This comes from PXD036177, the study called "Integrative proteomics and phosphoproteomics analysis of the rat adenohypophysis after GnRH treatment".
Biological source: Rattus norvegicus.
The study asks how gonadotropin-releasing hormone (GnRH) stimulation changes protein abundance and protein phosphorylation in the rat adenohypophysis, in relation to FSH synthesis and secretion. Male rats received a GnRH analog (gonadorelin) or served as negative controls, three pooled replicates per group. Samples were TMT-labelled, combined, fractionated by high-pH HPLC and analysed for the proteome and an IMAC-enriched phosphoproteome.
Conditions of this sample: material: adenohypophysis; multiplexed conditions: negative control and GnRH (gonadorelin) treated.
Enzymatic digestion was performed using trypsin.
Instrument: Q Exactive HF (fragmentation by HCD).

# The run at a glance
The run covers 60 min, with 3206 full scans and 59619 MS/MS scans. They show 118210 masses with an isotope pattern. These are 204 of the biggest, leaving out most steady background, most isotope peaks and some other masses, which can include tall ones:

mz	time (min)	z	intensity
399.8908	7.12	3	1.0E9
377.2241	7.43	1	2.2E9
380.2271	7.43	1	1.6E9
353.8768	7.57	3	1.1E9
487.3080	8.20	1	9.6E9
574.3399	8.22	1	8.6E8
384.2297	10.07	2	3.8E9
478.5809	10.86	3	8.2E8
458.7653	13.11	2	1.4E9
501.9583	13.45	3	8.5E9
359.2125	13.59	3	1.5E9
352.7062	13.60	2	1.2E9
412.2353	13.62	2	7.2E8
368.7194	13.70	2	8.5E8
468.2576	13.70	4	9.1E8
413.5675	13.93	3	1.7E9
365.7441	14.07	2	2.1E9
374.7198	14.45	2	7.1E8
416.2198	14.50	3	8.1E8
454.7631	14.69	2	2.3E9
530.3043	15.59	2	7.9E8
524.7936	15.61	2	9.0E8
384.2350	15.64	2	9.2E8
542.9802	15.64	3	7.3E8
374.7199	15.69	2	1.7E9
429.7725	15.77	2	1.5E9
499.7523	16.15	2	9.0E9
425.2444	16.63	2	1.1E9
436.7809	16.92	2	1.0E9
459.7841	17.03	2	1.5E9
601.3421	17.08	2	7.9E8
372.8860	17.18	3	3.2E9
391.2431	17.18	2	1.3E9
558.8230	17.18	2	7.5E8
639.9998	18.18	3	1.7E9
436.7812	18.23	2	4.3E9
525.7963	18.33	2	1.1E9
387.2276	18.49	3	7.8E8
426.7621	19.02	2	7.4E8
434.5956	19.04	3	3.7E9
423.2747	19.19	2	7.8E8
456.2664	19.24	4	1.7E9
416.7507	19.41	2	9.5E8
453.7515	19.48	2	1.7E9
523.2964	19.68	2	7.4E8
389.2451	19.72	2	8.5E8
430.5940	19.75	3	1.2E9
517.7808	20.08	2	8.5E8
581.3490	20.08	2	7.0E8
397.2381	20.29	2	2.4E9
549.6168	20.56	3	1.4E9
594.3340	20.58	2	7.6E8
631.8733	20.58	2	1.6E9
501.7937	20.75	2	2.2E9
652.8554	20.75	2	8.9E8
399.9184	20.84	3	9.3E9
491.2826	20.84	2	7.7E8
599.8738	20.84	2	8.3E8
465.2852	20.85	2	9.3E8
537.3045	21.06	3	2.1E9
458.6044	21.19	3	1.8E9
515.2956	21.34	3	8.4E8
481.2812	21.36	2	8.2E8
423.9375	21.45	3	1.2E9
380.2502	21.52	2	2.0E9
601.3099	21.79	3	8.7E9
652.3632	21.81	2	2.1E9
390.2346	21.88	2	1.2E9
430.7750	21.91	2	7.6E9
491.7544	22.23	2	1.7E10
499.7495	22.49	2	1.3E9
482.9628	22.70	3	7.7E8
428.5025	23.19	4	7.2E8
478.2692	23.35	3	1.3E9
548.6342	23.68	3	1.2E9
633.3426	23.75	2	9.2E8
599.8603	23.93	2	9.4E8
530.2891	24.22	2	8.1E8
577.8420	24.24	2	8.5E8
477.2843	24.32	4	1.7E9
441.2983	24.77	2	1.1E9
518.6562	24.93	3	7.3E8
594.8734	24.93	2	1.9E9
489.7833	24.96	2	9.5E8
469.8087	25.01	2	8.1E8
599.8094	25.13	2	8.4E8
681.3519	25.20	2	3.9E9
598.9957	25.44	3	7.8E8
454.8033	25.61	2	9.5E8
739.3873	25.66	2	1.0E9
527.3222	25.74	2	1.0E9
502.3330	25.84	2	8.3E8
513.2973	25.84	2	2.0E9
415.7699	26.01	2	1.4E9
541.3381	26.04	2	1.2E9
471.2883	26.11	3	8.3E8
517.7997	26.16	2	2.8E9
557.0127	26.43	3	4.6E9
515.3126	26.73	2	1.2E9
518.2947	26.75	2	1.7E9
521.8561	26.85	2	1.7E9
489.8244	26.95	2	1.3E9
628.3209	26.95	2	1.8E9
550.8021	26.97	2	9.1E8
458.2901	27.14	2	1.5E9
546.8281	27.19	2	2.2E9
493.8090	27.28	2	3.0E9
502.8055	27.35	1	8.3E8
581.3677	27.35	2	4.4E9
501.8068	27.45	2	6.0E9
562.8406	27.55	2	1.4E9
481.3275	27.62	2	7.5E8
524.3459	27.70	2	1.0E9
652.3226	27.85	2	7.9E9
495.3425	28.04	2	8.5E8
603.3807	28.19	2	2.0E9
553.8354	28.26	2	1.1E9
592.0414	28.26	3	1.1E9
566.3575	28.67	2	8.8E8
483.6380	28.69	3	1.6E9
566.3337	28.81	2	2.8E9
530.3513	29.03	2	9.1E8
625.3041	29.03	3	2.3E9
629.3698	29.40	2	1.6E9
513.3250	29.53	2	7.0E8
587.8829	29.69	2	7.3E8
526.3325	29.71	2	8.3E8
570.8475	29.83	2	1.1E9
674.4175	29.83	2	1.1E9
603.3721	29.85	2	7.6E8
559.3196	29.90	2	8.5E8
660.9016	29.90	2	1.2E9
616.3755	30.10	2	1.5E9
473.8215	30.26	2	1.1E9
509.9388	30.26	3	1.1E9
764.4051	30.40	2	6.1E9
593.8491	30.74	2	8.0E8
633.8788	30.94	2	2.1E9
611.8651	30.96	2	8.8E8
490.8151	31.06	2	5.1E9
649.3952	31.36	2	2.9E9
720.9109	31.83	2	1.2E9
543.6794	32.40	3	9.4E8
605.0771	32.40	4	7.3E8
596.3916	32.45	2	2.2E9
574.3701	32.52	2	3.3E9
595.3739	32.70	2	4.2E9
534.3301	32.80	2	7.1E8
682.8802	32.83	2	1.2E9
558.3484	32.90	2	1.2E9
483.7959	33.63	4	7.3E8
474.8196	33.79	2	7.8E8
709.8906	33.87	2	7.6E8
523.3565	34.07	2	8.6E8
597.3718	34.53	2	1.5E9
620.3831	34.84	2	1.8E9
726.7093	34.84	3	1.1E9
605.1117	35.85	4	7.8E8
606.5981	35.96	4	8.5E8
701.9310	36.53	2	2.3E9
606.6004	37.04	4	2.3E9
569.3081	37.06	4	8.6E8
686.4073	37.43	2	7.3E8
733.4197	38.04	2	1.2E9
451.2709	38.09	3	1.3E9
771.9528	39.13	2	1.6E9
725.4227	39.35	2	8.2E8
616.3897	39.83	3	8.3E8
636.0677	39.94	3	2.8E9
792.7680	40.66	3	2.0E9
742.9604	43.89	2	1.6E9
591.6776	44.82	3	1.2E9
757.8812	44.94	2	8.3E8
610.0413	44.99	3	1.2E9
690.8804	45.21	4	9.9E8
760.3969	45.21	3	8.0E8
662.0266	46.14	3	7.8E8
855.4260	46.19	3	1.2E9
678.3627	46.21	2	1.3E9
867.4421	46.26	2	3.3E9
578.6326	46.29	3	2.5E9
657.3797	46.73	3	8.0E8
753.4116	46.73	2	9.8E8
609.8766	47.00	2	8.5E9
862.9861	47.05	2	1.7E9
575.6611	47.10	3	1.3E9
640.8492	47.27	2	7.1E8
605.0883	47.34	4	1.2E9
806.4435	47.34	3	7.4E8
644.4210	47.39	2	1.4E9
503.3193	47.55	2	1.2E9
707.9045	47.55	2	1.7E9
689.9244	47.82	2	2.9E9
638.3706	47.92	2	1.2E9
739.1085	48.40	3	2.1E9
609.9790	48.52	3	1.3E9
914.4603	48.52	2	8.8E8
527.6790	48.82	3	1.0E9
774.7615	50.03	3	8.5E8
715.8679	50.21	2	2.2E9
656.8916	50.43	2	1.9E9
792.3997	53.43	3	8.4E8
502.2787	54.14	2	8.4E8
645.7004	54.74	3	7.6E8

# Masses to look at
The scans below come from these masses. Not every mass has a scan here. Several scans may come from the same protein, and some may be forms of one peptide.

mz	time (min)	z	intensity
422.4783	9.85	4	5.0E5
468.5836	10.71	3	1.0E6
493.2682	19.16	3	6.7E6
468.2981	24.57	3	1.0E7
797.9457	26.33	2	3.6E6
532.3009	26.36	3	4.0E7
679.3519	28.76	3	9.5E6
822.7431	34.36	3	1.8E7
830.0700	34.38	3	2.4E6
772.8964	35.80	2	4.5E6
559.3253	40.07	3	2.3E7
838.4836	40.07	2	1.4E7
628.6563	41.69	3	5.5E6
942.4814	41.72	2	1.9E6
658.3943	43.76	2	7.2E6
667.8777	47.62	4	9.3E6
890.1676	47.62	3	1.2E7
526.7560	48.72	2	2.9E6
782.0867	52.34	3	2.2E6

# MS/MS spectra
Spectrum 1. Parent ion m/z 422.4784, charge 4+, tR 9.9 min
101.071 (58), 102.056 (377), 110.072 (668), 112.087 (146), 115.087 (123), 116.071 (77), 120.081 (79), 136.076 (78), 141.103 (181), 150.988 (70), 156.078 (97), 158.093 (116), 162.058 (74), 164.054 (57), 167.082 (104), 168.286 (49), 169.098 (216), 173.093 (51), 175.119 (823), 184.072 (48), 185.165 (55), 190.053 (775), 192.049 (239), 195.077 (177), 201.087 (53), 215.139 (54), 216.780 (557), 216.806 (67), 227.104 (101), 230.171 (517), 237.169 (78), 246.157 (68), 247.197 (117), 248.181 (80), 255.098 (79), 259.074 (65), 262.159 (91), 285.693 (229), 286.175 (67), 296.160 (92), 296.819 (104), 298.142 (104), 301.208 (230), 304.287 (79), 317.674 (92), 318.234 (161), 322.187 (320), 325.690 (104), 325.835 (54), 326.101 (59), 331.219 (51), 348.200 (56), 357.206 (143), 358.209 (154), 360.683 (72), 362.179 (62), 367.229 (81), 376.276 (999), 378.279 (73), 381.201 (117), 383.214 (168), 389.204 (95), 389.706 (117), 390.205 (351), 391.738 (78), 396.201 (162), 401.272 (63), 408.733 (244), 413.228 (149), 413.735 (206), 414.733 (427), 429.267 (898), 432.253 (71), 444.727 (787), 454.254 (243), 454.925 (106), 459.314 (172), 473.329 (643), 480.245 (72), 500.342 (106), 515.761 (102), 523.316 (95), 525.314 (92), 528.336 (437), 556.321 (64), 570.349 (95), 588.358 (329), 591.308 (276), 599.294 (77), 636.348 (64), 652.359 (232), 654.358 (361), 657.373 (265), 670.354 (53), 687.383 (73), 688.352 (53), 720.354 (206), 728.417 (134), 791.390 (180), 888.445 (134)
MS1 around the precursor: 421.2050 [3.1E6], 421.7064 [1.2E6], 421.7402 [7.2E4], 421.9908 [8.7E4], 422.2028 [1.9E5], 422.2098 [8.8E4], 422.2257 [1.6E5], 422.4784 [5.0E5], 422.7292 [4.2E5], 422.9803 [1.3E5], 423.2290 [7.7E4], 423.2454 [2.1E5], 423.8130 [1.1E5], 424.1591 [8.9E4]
Peptide call: [+229.1629]-AQVEAAPAEHAHAR (firm)
Peak labels: 101.071 = immonium Q, 102.056 = immonium E, 110.072 = immonium H, 112.087 = immonium R-NH3, 158.093 = y_1-NH3, 175.119 = y_1, 230.171 = whole tag, 246.157 = y_2, 296.160 = y_5(2+), 296.819 = y_8(3+), 298.142 = int(PAE), 301.208 = b_1, 360.683 = y_6(2+), 383.214 = y_3, 396.201 = y_7(2+), 401.272 = a_2, 429.267 = b_2, 444.727 = y_8(2+), 454.254 = y_4, 480.245 = y_9(2+), 500.342 = a_3, 515.761 = y_10(2+), 528.336 = b_3, 591.308 = y_5, 657.373 = b_4, 720.354 = y_6, 728.417 = b_5, 791.390 = y_7, 888.445 = y_8

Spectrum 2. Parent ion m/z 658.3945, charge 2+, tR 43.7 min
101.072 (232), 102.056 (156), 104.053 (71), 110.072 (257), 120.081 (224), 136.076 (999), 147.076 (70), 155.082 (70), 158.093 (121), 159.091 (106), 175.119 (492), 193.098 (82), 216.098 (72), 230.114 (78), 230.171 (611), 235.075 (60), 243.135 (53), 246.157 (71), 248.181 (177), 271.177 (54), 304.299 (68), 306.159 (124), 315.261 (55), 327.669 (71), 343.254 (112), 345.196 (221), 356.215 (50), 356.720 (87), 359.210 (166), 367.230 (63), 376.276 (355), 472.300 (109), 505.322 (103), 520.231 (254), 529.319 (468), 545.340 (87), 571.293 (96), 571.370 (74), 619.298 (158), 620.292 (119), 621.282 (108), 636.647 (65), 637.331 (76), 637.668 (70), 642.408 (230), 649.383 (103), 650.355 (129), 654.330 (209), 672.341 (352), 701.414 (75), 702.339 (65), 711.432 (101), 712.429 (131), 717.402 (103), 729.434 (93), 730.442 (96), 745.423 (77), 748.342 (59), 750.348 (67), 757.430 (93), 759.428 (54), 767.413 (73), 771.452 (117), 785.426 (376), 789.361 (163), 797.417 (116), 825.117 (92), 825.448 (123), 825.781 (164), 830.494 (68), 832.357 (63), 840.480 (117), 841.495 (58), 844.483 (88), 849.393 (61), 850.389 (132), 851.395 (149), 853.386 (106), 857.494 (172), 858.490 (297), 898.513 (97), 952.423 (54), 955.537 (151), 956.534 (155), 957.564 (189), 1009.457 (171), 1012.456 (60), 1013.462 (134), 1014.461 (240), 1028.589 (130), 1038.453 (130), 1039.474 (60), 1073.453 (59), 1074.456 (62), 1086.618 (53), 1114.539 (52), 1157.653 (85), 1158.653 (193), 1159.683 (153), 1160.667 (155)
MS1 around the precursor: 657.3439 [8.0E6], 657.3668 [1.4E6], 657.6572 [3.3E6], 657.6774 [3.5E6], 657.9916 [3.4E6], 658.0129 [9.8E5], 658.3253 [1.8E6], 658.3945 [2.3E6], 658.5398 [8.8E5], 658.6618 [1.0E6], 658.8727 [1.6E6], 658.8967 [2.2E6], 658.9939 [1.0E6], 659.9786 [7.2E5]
Peptide call: [+229.1629]-ELVAESLGIR (firm)
Peak labels: 102.056 = immonium E, 158.093 = y_1-NH3, 175.119 = y_1, 230.171 = whole tag, 271.177 = y_2-NH3, 359.210 = b_1, 472.300 = b_2, 545.340 = y_5, 571.370 = b_3, 642.408 = b_4, 649.383 = parent-H2O(2+), 745.423 = y_7, 771.452 = b_5, 840.480 = b_6-H2O, 844.483 = y_8, 858.490 = b_6, 957.564 = y_9, 1028.589 = b_8
Likely also present: [+229.1629]-DPETLLGYSM[+15.9949]VGC[+57.0215]QR (3+, m/z 657.66): 520.231 = y_4, 571.293 = b_3, 619.298 = y_5, 672.341 = b_4, 785.426 = b_5, 898.513 = b_6, 955.537 = b_7, 1073.453 = y_9

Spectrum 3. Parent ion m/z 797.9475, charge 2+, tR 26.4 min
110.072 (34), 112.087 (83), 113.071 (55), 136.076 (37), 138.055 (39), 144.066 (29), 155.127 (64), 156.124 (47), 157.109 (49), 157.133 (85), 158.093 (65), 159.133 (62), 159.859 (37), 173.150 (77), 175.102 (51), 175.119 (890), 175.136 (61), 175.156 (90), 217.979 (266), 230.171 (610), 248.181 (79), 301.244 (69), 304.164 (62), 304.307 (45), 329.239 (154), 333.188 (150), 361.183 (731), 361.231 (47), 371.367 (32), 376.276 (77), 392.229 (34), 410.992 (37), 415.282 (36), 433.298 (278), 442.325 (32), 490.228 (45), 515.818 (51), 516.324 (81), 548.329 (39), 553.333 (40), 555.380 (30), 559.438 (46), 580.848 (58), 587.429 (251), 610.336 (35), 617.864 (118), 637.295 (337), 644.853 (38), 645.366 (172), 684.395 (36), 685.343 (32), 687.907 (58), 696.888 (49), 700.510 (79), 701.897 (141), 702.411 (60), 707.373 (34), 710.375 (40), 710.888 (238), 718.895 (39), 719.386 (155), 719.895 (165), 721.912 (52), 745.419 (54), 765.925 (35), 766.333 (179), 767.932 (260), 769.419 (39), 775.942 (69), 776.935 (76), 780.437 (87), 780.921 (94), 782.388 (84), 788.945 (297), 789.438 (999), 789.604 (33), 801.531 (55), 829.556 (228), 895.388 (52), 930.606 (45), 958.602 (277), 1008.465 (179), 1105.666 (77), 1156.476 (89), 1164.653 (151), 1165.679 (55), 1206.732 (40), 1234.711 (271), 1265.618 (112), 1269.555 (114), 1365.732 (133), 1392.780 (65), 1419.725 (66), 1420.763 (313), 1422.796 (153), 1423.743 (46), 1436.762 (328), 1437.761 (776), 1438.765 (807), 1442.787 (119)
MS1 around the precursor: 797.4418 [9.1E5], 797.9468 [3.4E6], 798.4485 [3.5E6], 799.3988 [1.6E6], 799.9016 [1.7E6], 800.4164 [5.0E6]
Peptide call: [+229.1629]-K[+229.1629]LEEFEGER (firm)
Peak labels: 112.087 = immonium R-NH3, 157.109 = y_1-H2O, 158.093 = y_1-NH3, 175.119 = y_1, 230.171 = whole tag, 304.164 = y_2, 361.183 = y_3, 490.228 = y_4, 553.333 = b_5(2+), 559.438 = a_1, 587.429 = b_1, 617.864 = b_6(2+), 637.295 = y_5, 700.510 = b_2, 701.897 = b_8-H2O(2+), 710.888 = b_8(2+), 766.333 = y_6, 788.945 = parent-H2O(2+), 789.438 = parent-NH3(2+), 829.556 = b_3, 895.388 = y_7, 930.606 = a_4, 958.602 = b_4, 1008.465 = y_8, 1105.666 = b_5, 1234.711 = b_6, 1392.780 = a_8, 1420.763 = b_8

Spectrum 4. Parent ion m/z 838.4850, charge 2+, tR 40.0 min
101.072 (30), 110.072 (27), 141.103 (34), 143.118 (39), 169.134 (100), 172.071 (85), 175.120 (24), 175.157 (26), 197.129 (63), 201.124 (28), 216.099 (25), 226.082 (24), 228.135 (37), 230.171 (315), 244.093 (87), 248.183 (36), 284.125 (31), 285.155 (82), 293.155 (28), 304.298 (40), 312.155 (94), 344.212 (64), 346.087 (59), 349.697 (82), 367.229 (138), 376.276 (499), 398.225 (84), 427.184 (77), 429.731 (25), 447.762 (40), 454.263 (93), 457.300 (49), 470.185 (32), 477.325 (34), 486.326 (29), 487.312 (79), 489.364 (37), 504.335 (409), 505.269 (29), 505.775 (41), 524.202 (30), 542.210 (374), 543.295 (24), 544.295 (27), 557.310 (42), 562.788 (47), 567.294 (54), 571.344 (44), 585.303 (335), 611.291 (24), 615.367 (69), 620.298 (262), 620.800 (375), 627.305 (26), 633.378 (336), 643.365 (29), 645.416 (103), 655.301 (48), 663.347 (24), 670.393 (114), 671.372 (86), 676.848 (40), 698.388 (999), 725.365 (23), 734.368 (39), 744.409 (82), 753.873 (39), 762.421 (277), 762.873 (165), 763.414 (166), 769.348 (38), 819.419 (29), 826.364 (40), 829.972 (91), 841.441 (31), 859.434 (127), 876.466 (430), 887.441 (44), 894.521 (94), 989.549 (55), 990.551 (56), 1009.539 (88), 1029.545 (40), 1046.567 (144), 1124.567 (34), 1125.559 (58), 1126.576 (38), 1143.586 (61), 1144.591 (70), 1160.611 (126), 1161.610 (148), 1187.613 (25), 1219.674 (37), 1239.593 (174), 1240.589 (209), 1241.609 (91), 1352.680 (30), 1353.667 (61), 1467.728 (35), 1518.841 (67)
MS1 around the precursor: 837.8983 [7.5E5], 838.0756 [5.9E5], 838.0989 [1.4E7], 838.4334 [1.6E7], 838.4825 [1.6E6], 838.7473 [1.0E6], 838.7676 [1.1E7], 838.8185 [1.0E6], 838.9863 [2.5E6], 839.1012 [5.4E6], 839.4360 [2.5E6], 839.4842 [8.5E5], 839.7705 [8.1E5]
Peptide call: [+229.1629]-NLNSC[+57.0215]LQQLK[+229.1629] (tentative)
Peak labels: 101.072 = immonium Q, 230.171 = whole tag, 344.212 = b_1, 376.276 = y_1, 457.300 = b_2, 489.364 = y_2, 571.344 = b_3, 829.972 = parent-NH3(2+), 1187.613 = b_8, 1219.674 = y_8

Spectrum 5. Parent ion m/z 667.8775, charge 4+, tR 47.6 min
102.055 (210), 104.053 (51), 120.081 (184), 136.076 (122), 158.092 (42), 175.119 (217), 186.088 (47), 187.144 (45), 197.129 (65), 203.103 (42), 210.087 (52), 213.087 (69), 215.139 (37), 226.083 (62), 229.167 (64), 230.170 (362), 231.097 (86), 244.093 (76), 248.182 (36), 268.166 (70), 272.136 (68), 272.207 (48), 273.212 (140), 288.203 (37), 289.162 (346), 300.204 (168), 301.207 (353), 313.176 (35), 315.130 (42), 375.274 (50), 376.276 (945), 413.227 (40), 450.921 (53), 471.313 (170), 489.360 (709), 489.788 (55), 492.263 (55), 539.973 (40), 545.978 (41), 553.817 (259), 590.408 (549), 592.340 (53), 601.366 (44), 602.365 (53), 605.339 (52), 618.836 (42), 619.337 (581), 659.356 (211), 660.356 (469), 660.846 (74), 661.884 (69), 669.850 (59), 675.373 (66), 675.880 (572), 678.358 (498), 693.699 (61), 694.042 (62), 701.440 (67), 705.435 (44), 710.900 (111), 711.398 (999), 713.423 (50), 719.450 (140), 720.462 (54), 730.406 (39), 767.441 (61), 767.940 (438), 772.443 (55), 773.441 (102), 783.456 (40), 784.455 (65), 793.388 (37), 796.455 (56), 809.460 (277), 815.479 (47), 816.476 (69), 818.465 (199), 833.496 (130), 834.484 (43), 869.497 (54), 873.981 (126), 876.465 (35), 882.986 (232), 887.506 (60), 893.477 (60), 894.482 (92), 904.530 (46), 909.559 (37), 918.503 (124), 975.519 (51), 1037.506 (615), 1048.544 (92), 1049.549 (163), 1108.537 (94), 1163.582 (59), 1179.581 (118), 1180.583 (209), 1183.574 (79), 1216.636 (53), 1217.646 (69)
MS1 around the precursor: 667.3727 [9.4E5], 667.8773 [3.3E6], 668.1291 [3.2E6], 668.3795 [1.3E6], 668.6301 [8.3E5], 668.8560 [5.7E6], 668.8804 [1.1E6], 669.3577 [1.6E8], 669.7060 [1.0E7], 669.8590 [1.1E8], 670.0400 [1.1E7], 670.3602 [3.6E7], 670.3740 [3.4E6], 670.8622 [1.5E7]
Peptide call: [+229.1629]-FDK[+229.1629]EQMIALTEANETLK[+229.1629] (firm)
Peak labels: 102.055 = immonium E, 104.053 = immonium M, 120.081 = immonium F, 158.092 = int(AN-CO), 186.088 = int(AN), 187.144 = int(LT-CO), 197.129 = int(LT-H2O), 203.103 = int(TE-CO), 213.087 = int(TE-H2O), 215.139 = int(LT), 226.083 = int(NE-H2O), 230.170 = whole tag, 231.097 = int(TE), 244.093 = int(NE), 315.130 = int(EAN), 376.276 = y_1, 489.360 = y_2, 489.788 = b_4(2+), 492.263 = b_2, 553.817 = b_5(2+), 590.408 = y_3, 619.337 = b_6(2+), 675.880 = b_7(2+), 701.440 = y_4-H2O, 711.398 = b_8(2+), 719.450 = y_4, 767.940 = b_9(2+), 809.460 = b_10-H2O(2+), 815.479 = y_5-H2O, 818.465 = b_10(2+), 833.496 = y_5, 873.981 = b_11-H2O(2+), 882.986 = b_11(2+), 887.506 = y_6-NH3, 904.530 = y_6, 918.503 = b_12(2+), 975.519 = b_13(2+)

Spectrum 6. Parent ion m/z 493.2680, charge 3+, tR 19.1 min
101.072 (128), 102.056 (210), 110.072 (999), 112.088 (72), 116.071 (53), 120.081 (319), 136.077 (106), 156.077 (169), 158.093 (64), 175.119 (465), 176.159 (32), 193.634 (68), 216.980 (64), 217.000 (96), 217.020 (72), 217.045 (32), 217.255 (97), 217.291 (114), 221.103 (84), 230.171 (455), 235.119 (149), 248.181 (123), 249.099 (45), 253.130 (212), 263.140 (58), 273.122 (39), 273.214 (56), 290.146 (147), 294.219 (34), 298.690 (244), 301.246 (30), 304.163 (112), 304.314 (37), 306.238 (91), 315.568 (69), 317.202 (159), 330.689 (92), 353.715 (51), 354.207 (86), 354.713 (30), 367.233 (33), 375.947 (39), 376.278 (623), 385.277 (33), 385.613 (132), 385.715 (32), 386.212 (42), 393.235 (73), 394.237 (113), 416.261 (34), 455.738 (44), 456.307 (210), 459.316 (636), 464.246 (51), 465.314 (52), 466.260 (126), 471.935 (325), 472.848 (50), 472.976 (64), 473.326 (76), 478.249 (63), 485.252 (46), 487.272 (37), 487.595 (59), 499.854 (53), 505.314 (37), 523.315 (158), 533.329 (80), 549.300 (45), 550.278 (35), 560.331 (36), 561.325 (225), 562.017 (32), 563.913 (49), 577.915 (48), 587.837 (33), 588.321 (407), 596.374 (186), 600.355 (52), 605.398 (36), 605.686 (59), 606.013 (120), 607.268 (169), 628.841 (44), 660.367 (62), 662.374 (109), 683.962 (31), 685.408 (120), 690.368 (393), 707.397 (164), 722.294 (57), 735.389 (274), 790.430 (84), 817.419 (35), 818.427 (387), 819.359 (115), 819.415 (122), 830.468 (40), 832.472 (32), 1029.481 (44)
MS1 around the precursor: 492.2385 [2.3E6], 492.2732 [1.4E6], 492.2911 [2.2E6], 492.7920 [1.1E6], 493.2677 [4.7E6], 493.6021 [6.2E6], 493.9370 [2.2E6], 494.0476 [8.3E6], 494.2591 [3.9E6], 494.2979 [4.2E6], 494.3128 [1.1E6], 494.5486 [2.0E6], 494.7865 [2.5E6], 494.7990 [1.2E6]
Peptide call: [+229.1629]-SPFEQHM[+15.9949]K[+229.1629] (firm)
Peak labels: 101.072 = immonium Q, 102.056 = immonium E, 110.072 = immonium H, 120.081 = immonium F, 230.171 = whole tag, 298.690 = y_3-CH4SO(2+), 317.202 = b_1, 330.689 = y_3(2+), 376.278 = y_1, 386.212 = y_4-NH3(2+), 459.316 = y_2-CH4SO, 471.935 = parent-CH4SO(3+), 478.249 = b_6(2+), 487.272 = parent-H2O(3+), 487.595 = parent-NH3(3+), 523.315 = y_2, 533.329 = a_3, 561.325 = b_3, 596.374 = y_3-CH4SO, 660.367 = y_3, 662.374 = a_4, 690.368 = b_4, 790.430 = a_5, 818.427 = b_5

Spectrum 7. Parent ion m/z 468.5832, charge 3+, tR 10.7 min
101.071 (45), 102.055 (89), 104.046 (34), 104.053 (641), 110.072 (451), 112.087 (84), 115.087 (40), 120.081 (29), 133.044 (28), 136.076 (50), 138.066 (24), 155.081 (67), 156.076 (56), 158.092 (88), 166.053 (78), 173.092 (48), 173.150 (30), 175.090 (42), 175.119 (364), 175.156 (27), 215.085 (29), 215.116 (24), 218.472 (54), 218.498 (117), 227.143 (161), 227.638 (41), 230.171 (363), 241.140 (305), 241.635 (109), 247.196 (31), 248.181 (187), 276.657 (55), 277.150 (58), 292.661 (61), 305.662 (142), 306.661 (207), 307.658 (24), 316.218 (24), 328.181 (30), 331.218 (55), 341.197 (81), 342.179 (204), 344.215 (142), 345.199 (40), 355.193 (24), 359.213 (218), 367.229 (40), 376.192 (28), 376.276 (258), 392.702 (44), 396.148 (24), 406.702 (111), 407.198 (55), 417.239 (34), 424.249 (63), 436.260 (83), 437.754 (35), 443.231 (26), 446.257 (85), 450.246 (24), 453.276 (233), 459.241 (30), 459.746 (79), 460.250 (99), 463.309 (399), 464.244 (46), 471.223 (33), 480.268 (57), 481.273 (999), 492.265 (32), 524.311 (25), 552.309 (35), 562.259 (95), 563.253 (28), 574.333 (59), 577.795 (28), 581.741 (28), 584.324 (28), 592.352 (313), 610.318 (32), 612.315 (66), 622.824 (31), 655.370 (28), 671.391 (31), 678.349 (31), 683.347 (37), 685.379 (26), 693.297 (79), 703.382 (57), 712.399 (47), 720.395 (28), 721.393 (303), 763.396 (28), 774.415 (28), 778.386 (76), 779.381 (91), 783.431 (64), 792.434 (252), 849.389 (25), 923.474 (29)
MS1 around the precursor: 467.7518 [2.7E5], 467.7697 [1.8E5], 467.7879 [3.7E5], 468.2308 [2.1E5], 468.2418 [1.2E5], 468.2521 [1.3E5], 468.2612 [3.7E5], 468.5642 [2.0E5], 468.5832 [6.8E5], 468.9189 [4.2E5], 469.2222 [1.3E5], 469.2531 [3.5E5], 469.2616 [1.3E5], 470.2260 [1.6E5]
Peptide call: [+229.1629]-NHMAEESK[+229.1629] (firm)
Peak labels: 102.055 = immonium E, 104.053 = immonium M, 110.072 = immonium H, 230.171 = whole tag, 241.140 = b_2(2+), 306.661 = b_3(2+), 316.218 = a_1, 342.179 = b_4(2+), 344.215 = b_1, 376.276 = y_1, 406.702 = b_5(2+), 453.276 = a_2, 463.309 = y_2, 464.244 = b_2-NH3, 471.223 = b_6(2+), 481.273 = b_2, 584.324 = a_3, 592.352 = y_3, 612.315 = b_3, 683.347 = b_4, 703.382 = y_4-H2O, 721.393 = y_4, 774.415 = y_5-H2O, 792.434 = y_5, 923.474 = y_6

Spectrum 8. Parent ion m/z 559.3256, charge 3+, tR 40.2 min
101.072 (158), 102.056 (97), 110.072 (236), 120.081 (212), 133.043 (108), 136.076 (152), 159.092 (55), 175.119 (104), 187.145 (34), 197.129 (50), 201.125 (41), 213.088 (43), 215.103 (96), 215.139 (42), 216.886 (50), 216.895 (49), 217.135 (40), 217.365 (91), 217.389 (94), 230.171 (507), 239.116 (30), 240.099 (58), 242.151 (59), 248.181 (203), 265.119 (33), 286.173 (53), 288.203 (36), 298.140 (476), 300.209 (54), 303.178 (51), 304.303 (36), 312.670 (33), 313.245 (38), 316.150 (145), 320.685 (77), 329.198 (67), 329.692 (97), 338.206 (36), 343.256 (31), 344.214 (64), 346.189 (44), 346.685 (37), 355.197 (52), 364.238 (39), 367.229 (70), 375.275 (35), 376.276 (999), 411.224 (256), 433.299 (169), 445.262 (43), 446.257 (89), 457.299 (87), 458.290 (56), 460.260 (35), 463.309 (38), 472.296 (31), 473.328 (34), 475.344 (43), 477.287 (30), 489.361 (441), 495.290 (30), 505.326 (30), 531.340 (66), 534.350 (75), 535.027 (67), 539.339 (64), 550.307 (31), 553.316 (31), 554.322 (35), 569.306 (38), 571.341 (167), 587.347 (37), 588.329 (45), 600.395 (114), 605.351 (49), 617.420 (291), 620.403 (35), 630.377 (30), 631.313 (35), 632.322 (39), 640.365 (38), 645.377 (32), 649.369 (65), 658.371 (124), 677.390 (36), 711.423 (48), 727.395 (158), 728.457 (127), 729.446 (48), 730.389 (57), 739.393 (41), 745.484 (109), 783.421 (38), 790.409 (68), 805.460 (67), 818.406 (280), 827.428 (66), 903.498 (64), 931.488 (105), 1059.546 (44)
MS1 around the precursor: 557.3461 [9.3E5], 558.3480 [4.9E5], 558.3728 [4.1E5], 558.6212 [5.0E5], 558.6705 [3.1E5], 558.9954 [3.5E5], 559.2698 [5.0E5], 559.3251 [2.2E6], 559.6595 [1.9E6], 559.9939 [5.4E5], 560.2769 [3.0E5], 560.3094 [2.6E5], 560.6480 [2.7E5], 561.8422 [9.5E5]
Peptide call: [+229.1629]-NLNSC[+57.0215]LQQLK[+229.1629] (firm)
Peak labels: 101.072 = immonium Q, 133.043 = immonium C(cam), 230.171 = whole tag, 344.214 = b_1, 376.276 = y_1, 457.299 = b_2, 489.361 = y_2, 553.316 = y_7(2+), 571.341 = b_3, 600.395 = y_3-NH3, 617.420 = y_3, 630.377 = a_4, 640.365 = b_4-H2O, 658.371 = b_4, 728.457 = y_4-NH3, 745.484 = y_4, 790.409 = a_5, 818.406 = b_5, 903.498 = a_6, 931.488 = b_6, 1059.546 = b_7

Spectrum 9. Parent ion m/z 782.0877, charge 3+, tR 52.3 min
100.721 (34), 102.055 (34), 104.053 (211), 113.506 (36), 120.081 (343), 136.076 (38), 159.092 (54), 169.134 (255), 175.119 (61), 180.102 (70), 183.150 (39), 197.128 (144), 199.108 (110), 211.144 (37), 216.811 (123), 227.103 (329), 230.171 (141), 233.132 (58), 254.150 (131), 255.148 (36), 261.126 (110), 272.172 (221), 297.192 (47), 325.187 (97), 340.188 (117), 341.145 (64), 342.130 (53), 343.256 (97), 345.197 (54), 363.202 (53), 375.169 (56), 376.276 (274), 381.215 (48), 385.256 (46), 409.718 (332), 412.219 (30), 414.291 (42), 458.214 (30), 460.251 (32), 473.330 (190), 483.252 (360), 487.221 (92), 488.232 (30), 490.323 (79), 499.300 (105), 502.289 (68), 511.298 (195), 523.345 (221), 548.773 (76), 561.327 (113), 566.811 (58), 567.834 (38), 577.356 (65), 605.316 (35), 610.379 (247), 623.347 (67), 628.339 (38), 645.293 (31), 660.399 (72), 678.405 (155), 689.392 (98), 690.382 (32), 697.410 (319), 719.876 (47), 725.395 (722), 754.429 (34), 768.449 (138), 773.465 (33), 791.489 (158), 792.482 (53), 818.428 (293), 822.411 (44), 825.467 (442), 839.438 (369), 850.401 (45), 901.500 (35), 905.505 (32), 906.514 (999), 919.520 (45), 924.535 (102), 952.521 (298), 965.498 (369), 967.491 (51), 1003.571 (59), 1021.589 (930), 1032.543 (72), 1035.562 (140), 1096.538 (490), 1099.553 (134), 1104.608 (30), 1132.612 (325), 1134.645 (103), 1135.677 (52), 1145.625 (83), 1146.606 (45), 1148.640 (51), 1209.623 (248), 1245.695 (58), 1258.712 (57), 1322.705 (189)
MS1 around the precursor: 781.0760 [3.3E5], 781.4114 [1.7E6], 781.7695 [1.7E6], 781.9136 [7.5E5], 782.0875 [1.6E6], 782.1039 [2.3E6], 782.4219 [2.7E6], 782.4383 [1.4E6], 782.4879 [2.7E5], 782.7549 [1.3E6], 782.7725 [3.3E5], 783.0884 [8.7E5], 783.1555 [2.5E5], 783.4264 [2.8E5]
Peptide call: [+229.1629]-LFSTLDPELM[+15.9949]LNPENLPR (firm)
Peak labels: 102.055 = immonium E, 104.053 = immonium M, 120.081 = immonium F, 175.119 = y_1, 230.171 = whole tag, 255.148 = y_2-NH3, 272.172 = y_2, 325.187 = int(LNP), 340.188 = int(PEL), 341.145 = int(NPE), 342.130 = int(DPE), 343.256 = b_1, 363.202 = y_6(2+), 375.169 = int(M[+15.9949]LN), 385.256 = y_3, 487.221 = int(PELM[+15.9949]), 490.323 = b_2, 499.300 = y_4, 577.356 = b_3, 628.339 = y_5, 660.399 = b_4-H2O, 678.405 = b_4, 719.876 = y_12(2+), 725.395 = y_6, 791.489 = b_5, 822.411 = y_7-NH3, 839.438 = y_7, 906.514 = b_6, 952.521 = y_8, 1003.571 = b_7, 1035.562 = y_9-CH4SO, 1099.553 = y_9, 1104.608 = a_8, 1132.612 = b_8, 1148.640 = y_10-CH4SO, 1245.695 = b_9
Likely also present: [+229.1629]-LAM[+15.9949]QEFMILPVGASSFK[+229.1629] (3+, m/z 781.77): 376.276 = y_1, 414.291 = b_2, 523.345 = y_2, 561.327 = b_3, 610.379 = y_3, 697.410 = y_4, 768.449 = y_5, 818.428 = b_5, 825.467 = y_6, 924.535 = y_7, 965.498 = b_6, 1021.589 = y_8, 1096.538 = b_7, 1209.623 = b_8, 1322.705 = b_9

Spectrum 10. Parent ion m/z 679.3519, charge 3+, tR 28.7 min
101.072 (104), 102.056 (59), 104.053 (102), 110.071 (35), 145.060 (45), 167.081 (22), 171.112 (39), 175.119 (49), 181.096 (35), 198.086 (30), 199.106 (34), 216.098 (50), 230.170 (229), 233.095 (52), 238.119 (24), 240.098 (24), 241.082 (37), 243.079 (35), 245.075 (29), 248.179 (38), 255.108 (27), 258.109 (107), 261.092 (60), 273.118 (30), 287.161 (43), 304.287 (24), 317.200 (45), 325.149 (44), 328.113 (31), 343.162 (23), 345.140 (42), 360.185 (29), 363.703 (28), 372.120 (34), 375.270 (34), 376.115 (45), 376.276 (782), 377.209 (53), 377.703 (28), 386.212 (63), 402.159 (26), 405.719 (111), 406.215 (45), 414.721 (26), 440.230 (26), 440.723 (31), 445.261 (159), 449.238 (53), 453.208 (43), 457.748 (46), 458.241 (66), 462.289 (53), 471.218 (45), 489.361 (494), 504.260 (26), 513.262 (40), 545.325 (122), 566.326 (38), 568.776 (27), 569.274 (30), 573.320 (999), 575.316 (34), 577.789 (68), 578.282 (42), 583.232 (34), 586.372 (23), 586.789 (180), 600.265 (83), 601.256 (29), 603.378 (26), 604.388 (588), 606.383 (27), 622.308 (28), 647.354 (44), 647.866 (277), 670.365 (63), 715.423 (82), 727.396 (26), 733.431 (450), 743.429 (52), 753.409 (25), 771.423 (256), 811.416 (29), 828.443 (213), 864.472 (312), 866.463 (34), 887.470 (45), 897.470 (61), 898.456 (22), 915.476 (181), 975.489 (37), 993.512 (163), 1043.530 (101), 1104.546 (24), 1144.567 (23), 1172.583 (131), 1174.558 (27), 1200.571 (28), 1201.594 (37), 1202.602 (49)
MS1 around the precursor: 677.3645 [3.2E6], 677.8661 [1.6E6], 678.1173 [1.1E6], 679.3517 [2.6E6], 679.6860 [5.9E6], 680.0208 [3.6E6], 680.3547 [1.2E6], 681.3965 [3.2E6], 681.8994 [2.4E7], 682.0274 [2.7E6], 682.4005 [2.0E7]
Peptide call: [+229.1629]-SQQPTGSQEMEDLK[+229.1629] (firm)
Peak labels: 101.072 = immonium Q, 102.056 = immonium E, 104.053 = immonium M, 145.060 = int(GS), 171.112 = int(PT-CO), 181.096 = int(PT-H2O), 198.086 = int(SQ-H2O), 199.106 = int(PT), 216.098 = int(SQ), 230.170 = whole tag, 233.095 = int(EM-CO), 240.098 = int(QE-H2O), 243.079 = int(EM-H2O), 245.075 = int(ED), 255.108 = int(GSQ-H2O), 258.109 = int(QE), 261.092 = int(EM), 273.118 = int(GSQ), 317.200 = b_1, 343.162 = int(PTGS), 345.140 = int(SQE), 376.115 = int(MED), 376.276 = y_1, 402.159 = int(GSQE), 445.261 = b_2, 471.218 = int(PTGSQ), 489.361 = y_2, 545.325 = a_3, 573.320 = b_3, 586.372 = y_3-H2O, 600.265 = int(PTGSQE), 604.388 = y_3, 715.423 = y_4-H2O, 733.431 = y_4, 743.429 = a_5, 753.409 = b_5-H2O, 771.423 = b_5, 811.416 = b_6-NH3, 828.443 = b_6, 864.472 = y_5, 897.470 = b_7-H2O, 898.456 = b_7-NH3, 915.476 = b_7, 993.512 = y_6, 1043.530 = b_8, 1104.546 = y_7-NH3, 1172.583 = b_9

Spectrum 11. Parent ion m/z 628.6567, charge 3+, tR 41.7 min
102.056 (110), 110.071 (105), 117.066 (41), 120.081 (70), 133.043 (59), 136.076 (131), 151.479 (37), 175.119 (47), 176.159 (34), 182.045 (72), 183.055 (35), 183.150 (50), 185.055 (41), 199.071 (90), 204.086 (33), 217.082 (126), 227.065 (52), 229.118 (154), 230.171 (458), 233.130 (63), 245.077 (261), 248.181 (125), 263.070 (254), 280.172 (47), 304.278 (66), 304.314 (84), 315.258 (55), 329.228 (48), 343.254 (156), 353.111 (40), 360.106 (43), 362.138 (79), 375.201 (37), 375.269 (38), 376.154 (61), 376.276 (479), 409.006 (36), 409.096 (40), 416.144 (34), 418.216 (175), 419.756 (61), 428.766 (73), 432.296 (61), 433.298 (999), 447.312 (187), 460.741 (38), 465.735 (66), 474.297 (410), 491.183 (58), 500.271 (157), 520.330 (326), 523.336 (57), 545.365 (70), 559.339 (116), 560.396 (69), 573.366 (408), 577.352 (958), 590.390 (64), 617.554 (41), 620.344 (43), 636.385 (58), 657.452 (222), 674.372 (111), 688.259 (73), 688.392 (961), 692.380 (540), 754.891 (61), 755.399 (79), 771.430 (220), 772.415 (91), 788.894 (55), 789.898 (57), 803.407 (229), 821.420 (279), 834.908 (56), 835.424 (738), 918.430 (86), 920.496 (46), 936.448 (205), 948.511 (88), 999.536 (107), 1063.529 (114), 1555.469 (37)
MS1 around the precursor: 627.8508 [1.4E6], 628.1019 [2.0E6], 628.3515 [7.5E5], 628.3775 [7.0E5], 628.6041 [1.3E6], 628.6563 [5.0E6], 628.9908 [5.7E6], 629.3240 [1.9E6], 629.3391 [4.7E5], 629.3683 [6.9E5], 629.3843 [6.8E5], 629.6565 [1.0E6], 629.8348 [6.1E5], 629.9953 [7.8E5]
Peptide call: [+229.1629]-IMVDM[+15.9949]LDEDGSGK[+229.1629] (firm)
Peak labels: 102.056 = immonium E, 217.082 = int(DE-CO), 227.065 = int(DE-H2O), 229.118 = int(LD), 230.171 = whole tag, 245.077 = int(DE), 263.070 = int(DM[+15.9949]), 280.172 = y_4-H2O(2+), 315.258 = a_1, 343.254 = b_1, 360.106 = int(DED), 362.138 = int(VDM[+15.9949]), 376.154 = int(DM[+15.9949]L), 376.276 = y_1, 433.298 = y_2, 474.297 = b_2, 491.183 = int(DM[+15.9949]LD), 520.330 = y_3, 545.365 = a_3, 559.339 = y_4-H2O, 573.366 = b_3, 577.352 = y_4, 674.372 = y_5-H2O, 688.392 = b_4, 692.380 = y_5, 771.430 = b_5-CH4SO, 803.407 = y_6-H2O, 821.420 = y_6, 835.424 = b_5, 918.430 = y_7-H2O, 936.448 = y_7, 948.511 = b_6, 999.536 = b_7-CH4SO, 1063.529 = b_7

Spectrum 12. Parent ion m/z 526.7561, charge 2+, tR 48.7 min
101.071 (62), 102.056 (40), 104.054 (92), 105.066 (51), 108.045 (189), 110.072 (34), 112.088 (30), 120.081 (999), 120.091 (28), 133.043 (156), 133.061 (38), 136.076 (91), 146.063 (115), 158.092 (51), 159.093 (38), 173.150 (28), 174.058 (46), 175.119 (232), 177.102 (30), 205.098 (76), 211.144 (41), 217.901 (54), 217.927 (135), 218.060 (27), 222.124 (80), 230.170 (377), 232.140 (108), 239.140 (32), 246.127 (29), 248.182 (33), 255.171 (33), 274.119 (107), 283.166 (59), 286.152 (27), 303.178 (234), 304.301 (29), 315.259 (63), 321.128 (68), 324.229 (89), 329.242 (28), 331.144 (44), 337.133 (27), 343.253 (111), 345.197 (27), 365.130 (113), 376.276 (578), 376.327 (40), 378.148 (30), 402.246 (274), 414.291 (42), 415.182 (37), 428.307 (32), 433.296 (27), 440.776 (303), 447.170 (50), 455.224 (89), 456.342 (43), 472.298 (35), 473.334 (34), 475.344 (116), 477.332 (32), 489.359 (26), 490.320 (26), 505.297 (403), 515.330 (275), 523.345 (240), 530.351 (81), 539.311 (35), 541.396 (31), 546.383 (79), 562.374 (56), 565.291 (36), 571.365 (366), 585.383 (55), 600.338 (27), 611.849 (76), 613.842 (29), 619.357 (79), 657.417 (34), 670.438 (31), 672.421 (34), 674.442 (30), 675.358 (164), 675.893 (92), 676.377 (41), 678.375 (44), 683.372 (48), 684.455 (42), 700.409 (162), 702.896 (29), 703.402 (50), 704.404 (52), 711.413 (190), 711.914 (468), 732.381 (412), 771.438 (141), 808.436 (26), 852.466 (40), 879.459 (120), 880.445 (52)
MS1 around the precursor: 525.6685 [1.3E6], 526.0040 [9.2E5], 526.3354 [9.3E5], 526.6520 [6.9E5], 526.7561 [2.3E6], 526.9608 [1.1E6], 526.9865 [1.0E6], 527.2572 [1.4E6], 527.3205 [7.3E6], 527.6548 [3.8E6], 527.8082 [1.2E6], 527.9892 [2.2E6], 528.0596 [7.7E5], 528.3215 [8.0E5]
Peptide call: [+42.0106]-MFGC[+57.0215]LVAGR (firm)
Peak labels: 104.054 = immonium M, 112.088 = immonium R-NH3, 120.081 = immonium F, 133.043 = immonium C(cam), 146.063 = a_1, 158.092 = y_1-NH3, 174.058 = b_1, 175.119 = y_1, 232.140 = y_2, 286.152 = y_3-NH3, 303.178 = y_3, 321.128 = b_2, 331.144 = int(GC[+57.0215]L), 365.130 = int(FGC[+57.0215]), 378.148 = b_3, 402.246 = y_4, 515.330 = y_5, 675.358 = y_6, 732.381 = y_7, 879.459 = y_8

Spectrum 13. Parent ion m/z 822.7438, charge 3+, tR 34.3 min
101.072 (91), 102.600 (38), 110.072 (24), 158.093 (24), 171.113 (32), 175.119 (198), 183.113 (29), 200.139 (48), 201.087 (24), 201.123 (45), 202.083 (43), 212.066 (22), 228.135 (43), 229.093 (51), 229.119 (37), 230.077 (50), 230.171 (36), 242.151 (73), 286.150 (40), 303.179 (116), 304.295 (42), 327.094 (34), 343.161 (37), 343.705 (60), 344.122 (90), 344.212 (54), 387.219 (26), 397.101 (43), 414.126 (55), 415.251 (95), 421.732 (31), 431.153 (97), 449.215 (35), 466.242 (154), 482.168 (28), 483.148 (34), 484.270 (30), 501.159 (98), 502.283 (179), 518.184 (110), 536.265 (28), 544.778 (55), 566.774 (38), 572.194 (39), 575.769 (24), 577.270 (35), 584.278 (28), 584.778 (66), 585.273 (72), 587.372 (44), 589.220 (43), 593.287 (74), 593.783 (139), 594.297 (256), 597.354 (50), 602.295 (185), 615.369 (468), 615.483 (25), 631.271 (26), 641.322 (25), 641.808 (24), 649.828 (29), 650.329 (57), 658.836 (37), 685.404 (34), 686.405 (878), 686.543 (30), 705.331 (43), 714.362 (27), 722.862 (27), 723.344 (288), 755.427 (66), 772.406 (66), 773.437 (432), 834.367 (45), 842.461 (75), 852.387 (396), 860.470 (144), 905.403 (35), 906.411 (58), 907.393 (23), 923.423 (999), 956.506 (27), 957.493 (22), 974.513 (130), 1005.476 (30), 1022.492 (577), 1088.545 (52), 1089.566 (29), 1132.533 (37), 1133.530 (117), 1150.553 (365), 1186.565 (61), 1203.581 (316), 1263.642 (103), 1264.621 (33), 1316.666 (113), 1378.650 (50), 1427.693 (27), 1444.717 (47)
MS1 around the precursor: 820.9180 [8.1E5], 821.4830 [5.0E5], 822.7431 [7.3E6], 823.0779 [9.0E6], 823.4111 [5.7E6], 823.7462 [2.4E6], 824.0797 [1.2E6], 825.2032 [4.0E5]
Peptide call: [+229.1629]-NASLASSNNDLQVAEEQYQR (firm)
Peak labels: 101.072 = immonium Q, 158.093 = y_1-NH3, 171.113 = int(VA), 175.119 = y_1, 183.113 = int(SL-H2O), 200.139 = int(QV-CO), 201.087 = int(AE), 201.123 = int(SL), 202.083 = int(SN), 228.135 = int(QV), 229.093 = int(NN), 229.119 = int(DL), 230.077 = int(ND), 230.171 = whole tag, 242.151 = int(LQ), 286.150 = y_2-NH3, 303.179 = y_2, 343.161 = int(NDL), 344.122 = int(NND), 344.212 = b_1, 415.251 = b_2, 431.153 = int(SNND), 449.215 = y_3-NH3, 466.242 = y_3, 484.270 = b_3-H2O, 502.283 = b_3, 566.774 = y_9-H2O(2+), 577.270 = y_4-NH3, 587.372 = a_4, 594.297 = y_4, 597.354 = b_4-H2O, 615.369 = b_4, 686.405 = b_5, 705.331 = y_5-H2O, 723.344 = y_5, 755.427 = b_6-H2O, 773.437 = b_6, 842.461 = b_7-H2O, 852.387 = y_6, 860.470 = b_7, 923.423 = y_7, 956.506 = b_8-H2O, 957.493 = b_8-NH3, 974.513 = b_8, 1022.492 = y_8, 1132.533 = y_9-H2O, 1133.530 = y_9-NH3, 1150.553 = y_9, 1186.565 = b_10-NH3, 1203.581 = b_10, 1263.642 = y_10, 1316.666 = b_11, 1427.693 = b_12-NH3, 1444.717 = b_12

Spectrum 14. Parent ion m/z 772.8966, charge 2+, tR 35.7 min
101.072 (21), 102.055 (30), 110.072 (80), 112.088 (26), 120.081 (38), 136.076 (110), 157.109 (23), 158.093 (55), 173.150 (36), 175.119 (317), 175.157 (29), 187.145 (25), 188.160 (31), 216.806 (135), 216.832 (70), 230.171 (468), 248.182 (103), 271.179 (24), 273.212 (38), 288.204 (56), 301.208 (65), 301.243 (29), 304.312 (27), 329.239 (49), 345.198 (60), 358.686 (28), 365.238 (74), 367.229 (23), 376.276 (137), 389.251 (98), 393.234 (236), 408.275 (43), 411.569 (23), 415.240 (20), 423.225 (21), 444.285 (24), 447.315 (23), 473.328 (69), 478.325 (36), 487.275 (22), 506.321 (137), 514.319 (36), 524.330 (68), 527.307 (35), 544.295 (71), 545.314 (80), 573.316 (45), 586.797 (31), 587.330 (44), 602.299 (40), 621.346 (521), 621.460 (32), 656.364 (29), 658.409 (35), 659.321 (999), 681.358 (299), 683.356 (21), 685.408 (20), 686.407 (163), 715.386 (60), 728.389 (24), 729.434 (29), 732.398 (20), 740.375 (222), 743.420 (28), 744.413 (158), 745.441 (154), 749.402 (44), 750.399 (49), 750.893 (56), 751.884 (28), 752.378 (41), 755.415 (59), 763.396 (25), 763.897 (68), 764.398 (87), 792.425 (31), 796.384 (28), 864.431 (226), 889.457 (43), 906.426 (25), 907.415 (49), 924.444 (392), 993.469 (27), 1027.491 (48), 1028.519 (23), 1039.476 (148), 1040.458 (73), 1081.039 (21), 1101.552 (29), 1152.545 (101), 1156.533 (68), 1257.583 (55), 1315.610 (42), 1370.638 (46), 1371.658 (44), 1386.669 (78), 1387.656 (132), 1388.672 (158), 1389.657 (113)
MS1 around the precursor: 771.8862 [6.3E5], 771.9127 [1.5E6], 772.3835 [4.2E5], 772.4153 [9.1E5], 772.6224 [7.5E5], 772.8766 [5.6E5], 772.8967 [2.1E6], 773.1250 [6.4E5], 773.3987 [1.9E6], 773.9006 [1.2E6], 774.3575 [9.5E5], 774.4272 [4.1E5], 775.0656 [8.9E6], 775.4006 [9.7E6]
Peptide call: [+229.1629]-YLN[+0.9840]QDYETLR (firm)
Peak labels: 101.072 = immonium Q, 102.055 = immonium E, 112.088 = immonium R-NH3, 136.076 = immonium Y, 157.109 = y_1-H2O, 158.093 = y_1-NH3, 175.119 = y_1, 230.171 = whole tag, 271.179 = y_2-NH3, 288.204 = y_2, 365.238 = a_1, 389.251 = y_3, 393.234 = b_1, 478.325 = a_2, 506.321 = b_2, 621.346 = b_3, 681.358 = y_5, 749.402 = b_4, 763.897 = parent-H2O(2+), 764.398 = parent-H2O(2+)+i, 796.384 = y_6, 864.431 = b_5, 906.426 = y_7-H2O, 907.415 = y_7-NH3, 924.444 = y_7, 1027.491 = b_6, 1039.476 = y_8, 1152.545 = y_9, 1156.533 = b_7, 1257.583 = b_8

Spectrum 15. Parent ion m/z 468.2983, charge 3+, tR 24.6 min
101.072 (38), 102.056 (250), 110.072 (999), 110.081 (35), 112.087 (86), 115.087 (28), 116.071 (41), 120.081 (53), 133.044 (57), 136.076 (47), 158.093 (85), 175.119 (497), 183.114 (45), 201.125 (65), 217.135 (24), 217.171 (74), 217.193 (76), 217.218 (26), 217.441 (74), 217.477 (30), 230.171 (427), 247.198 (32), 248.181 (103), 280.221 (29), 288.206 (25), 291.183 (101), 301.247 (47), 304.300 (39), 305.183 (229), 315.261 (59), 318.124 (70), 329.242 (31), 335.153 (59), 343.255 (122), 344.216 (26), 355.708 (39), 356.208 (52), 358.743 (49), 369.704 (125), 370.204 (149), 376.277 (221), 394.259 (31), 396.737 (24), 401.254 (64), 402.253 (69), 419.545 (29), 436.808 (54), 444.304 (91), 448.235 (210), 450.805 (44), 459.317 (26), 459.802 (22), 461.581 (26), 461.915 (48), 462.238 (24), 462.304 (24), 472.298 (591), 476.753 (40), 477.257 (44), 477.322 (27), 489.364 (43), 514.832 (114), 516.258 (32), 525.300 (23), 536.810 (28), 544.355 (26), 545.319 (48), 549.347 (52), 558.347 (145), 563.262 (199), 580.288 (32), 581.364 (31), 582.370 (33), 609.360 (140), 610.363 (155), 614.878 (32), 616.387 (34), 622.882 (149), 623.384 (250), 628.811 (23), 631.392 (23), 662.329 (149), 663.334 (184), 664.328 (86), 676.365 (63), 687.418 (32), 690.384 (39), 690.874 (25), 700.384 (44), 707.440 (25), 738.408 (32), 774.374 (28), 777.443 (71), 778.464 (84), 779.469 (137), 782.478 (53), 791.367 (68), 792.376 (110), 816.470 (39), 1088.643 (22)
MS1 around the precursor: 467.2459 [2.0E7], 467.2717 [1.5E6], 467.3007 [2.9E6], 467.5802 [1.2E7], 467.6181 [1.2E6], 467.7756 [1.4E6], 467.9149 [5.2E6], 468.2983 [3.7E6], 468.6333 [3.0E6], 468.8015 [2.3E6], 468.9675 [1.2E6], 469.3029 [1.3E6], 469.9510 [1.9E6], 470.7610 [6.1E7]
Peptide call: [+229.1629]-K[+229.1629]EALQSLR (good)
Peak labels: 101.072 = immonium Q, 102.056 = immonium E, 112.087 = immonium R-NH3, 158.093 = y_1-NH3, 175.119 = y_1, 230.171 = whole tag, 288.206 = y_2, 344.216 = y_6(2+), 358.743 = b_2(2+), 394.259 = b_3(2+), 450.805 = b_4(2+), 462.304 = parent-H2O(3+), 514.832 = b_5(2+), 549.347 = b_6-H2O(2+), 558.347 = b_6(2+), 614.878 = b_7(2+), 616.387 = y_5, 687.418 = y_6, 816.470 = y_7
Likely also present: [+229.1629]-LEHEVDLC[+57.0215]R (3+, m/z 467.25): 335.153 = y_2, 448.235 = y_3, 472.298 = b_2, 563.262 = y_4, 609.360 = b_3, 662.329 = y_5, 738.408 = b_4

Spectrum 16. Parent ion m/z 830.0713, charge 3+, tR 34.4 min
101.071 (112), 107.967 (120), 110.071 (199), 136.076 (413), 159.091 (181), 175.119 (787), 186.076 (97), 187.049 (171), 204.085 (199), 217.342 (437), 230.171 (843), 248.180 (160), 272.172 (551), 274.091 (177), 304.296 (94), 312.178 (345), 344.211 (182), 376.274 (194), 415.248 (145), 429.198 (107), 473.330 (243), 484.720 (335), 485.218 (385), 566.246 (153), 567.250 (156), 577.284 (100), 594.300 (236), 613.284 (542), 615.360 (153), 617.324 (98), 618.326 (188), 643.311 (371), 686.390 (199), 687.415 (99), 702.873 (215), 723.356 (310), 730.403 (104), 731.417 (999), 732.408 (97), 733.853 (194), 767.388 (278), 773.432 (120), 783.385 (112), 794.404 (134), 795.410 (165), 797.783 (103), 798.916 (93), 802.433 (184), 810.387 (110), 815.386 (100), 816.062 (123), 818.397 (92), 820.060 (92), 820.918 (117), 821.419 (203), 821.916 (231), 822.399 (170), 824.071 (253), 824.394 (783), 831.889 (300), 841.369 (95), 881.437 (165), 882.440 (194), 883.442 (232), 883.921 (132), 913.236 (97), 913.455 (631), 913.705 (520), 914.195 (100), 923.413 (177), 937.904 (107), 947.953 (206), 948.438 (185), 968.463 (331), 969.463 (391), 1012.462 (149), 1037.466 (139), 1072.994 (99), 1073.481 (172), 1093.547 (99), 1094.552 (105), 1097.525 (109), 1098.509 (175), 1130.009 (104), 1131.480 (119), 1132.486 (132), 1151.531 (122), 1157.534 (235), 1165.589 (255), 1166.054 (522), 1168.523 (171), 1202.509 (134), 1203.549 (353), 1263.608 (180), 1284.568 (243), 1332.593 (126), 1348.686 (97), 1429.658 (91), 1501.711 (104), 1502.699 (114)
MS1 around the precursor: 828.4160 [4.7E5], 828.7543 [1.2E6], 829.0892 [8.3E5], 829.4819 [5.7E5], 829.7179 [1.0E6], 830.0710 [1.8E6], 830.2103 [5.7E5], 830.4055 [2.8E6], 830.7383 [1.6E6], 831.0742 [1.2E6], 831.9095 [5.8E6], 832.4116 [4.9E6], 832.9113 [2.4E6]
Against scan 13, the neutral mass is about 21.98 Da heavier. Recurring here: scan 13's b_2, b_4, b_5, b_6, y_1, y_4, y_5 and y_7.
Peptide call: [+229.1629]-NASLASSNNDLQVAEEQYQR with a sodium ion in place of a proton (+21.982 Da) (unlocalised) (good)
Peak labels: 101.071 = immonium Q, 136.076 = immonium Y, 175.119 = y_1, 230.171 = whole tag, 344.211 = b_1, 415.248 = b_2, 567.250 = y_9-NH3(2+), 577.284 = y_4-NH3, 594.300 = y_4, 615.360 = b_4, 686.390 = b_5, 723.356 = y_5, 773.432 = b_6, 824.071 = parent-H2O(3+), 824.394 = parent-NH3(3+), 923.413 = y_7, 1037.466 = y_18(2+), 1072.994 = y_19(2+), 1263.608 = y_10

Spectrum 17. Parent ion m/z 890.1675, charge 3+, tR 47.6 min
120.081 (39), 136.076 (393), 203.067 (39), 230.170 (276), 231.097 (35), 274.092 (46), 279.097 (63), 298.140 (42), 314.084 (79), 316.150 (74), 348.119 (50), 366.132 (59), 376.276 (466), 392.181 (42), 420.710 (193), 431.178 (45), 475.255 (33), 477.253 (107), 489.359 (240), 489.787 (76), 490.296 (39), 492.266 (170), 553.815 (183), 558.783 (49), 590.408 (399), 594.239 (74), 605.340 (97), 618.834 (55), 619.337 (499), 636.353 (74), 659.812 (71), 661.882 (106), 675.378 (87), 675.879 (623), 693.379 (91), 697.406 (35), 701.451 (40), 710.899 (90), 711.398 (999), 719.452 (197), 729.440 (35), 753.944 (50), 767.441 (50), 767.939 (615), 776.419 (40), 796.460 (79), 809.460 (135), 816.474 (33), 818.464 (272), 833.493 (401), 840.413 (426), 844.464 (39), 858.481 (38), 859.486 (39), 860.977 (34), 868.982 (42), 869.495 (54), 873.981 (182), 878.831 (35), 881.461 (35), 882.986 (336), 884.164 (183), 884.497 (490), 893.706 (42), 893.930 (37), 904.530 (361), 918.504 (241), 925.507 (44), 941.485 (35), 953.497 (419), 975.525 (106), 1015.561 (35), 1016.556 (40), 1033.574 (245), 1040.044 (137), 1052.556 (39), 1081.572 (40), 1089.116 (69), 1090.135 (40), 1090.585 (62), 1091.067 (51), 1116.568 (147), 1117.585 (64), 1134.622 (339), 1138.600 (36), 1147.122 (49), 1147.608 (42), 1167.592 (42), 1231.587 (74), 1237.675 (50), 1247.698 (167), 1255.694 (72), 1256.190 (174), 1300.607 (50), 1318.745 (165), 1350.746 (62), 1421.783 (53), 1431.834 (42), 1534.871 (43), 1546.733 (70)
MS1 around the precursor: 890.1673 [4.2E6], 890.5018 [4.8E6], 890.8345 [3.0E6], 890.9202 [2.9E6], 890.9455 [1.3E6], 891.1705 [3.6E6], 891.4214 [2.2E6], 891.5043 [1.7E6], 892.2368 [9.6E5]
Same neutral mass as scan 5, in a different charge state and at about the same time. Recurring here: scan 5's b_12(2+), b_13(2+), y_1, y_2, y_3, y_4, y_5 and y_6.
Peptide call: [+229.1629]-FDK[+229.1629]EQMIALTEANETLK[+229.1629] (firm)
Peak labels: 120.081 = immonium F, 230.170 = whole tag, 231.097 = int(TE), 376.276 = y_1, 489.359 = y_2, 489.787 = b_4(2+), 492.266 = b_2, 553.815 = b_5(2+), 590.408 = y_3, 619.337 = b_6(2+), 675.879 = b_7(2+), 711.398 = b_8(2+), 719.452 = y_4, 767.939 = b_9(2+), 809.460 = b_10-H2O(2+), 816.474 = y_5-NH3, 818.464 = b_10(2+), 833.493 = y_5, 873.981 = b_11-H2O(2+), 882.986 = b_11(2+), 884.164 = parent-H2O(3+), 884.497 = parent-NH3(3+), 904.530 = y_6, 918.504 = b_12(2+), 975.525 = b_13(2+), 1015.561 = y_7-H2O, 1016.556 = y_7-NH3, 1033.574 = y_7, 1040.044 = b_14(2+), 1081.572 = b_15-H2O(2+), 1089.116 = y_15(2+), 1117.585 = y_8-NH3, 1134.622 = y_8, 1138.600 = b_16-NH3(2+), 1147.122 = b_16(2+), 1237.675 = b_6, 1247.698 = y_9, 1318.745 = y_10, 1350.746 = b_7, 1421.783 = b_8, 1431.834 = y_11, 1534.871 = b_9

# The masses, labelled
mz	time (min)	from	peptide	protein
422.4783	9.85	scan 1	[+229.1629]-AQVEAAPAEHAHAR	Golga3
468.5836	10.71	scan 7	[+229.1629]-NHMAEESK[+229.1629]	Trip10
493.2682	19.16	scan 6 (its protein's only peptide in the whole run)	[+229.1629]-SPFEQHM[+15.9949]K[+229.1629]	Fam3a (rests on one peptide)
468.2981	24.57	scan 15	[+229.1629]-K[+229.1629]EALQSLR	Golga3
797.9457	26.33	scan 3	[+229.1629]-K[+229.1629]LEEFEGER	Golga3
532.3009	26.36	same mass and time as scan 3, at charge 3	[+229.1629]-K[+229.1629]LEEFEGER	Golga3
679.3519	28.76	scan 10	[+229.1629]-SQQPTGSQEMEDLK[+229.1629]	Golga3
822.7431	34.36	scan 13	[+229.1629]-NASLASSNNDLQVAEEQYQR	Golga3
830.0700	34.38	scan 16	[+229.1629]-NASLASSNNDLQVAEEQYQR with a sodium ion in place of a proton (+21.982 Da); the site is not settled	Golga3
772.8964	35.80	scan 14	[+229.1629]-YLN[+0.9840]QDYETLR	Capn2
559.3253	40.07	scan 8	[+229.1629]-NLNSC[+57.0215]LQQLK[+229.1629]	Golga3
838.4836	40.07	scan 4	[+229.1629]-NLNSC[+57.0215]LQQLK[+229.1629] (uncertain)	Golga3, if the peptide is right
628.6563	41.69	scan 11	[+229.1629]-IMVDM[+15.9949]LDEDGSGK[+229.1629]	Capn2
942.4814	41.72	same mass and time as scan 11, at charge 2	[+229.1629]-IMVDM[+15.9949]LDEDGSGK[+229.1629]	Capn2
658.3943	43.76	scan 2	[+229.1629]-ELVAESLGIR	Trip10
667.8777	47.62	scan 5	[+229.1629]-FDK[+229.1629]EQMIALTEANETLK[+229.1629]	Golga3
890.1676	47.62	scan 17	[+229.1629]-FDK[+229.1629]EQMIALTEANETLK[+229.1629]	Golga3
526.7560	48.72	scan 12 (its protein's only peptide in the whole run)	[+42.0106]-MFGC[+57.0215]LVAGR	Hikeshi (rests on one peptide)
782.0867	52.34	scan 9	[+229.1629]-LFSTLDPELM[+15.9949]LNPENLPR	Golga3

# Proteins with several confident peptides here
- Scans 1, 3, 5, 8, 9, 10, 13, 15, 16 and 17: 8 peptides of Golgin A3 (Golga3, D3ZLD5). These scans cover residues 118-125, 183-200, 491-510, 669-677, 937-953, 1273-1286, 1422-1431 and 1456-1469 of its 1487 residues. Scan 4 may belong here too.
- Scans 2 and 7: 2 peptides of Cdc42-interacting protein 4 (Trip10, P97531). These scans cover residues 88-97 and 180-187 of its 547 residues.
- Scans 11 and 14: 2 peptides of Calpain-2 catalytic subunit (Capn2, Q07009). These scans cover residues 27-36 and 579-591 of its 700 residues.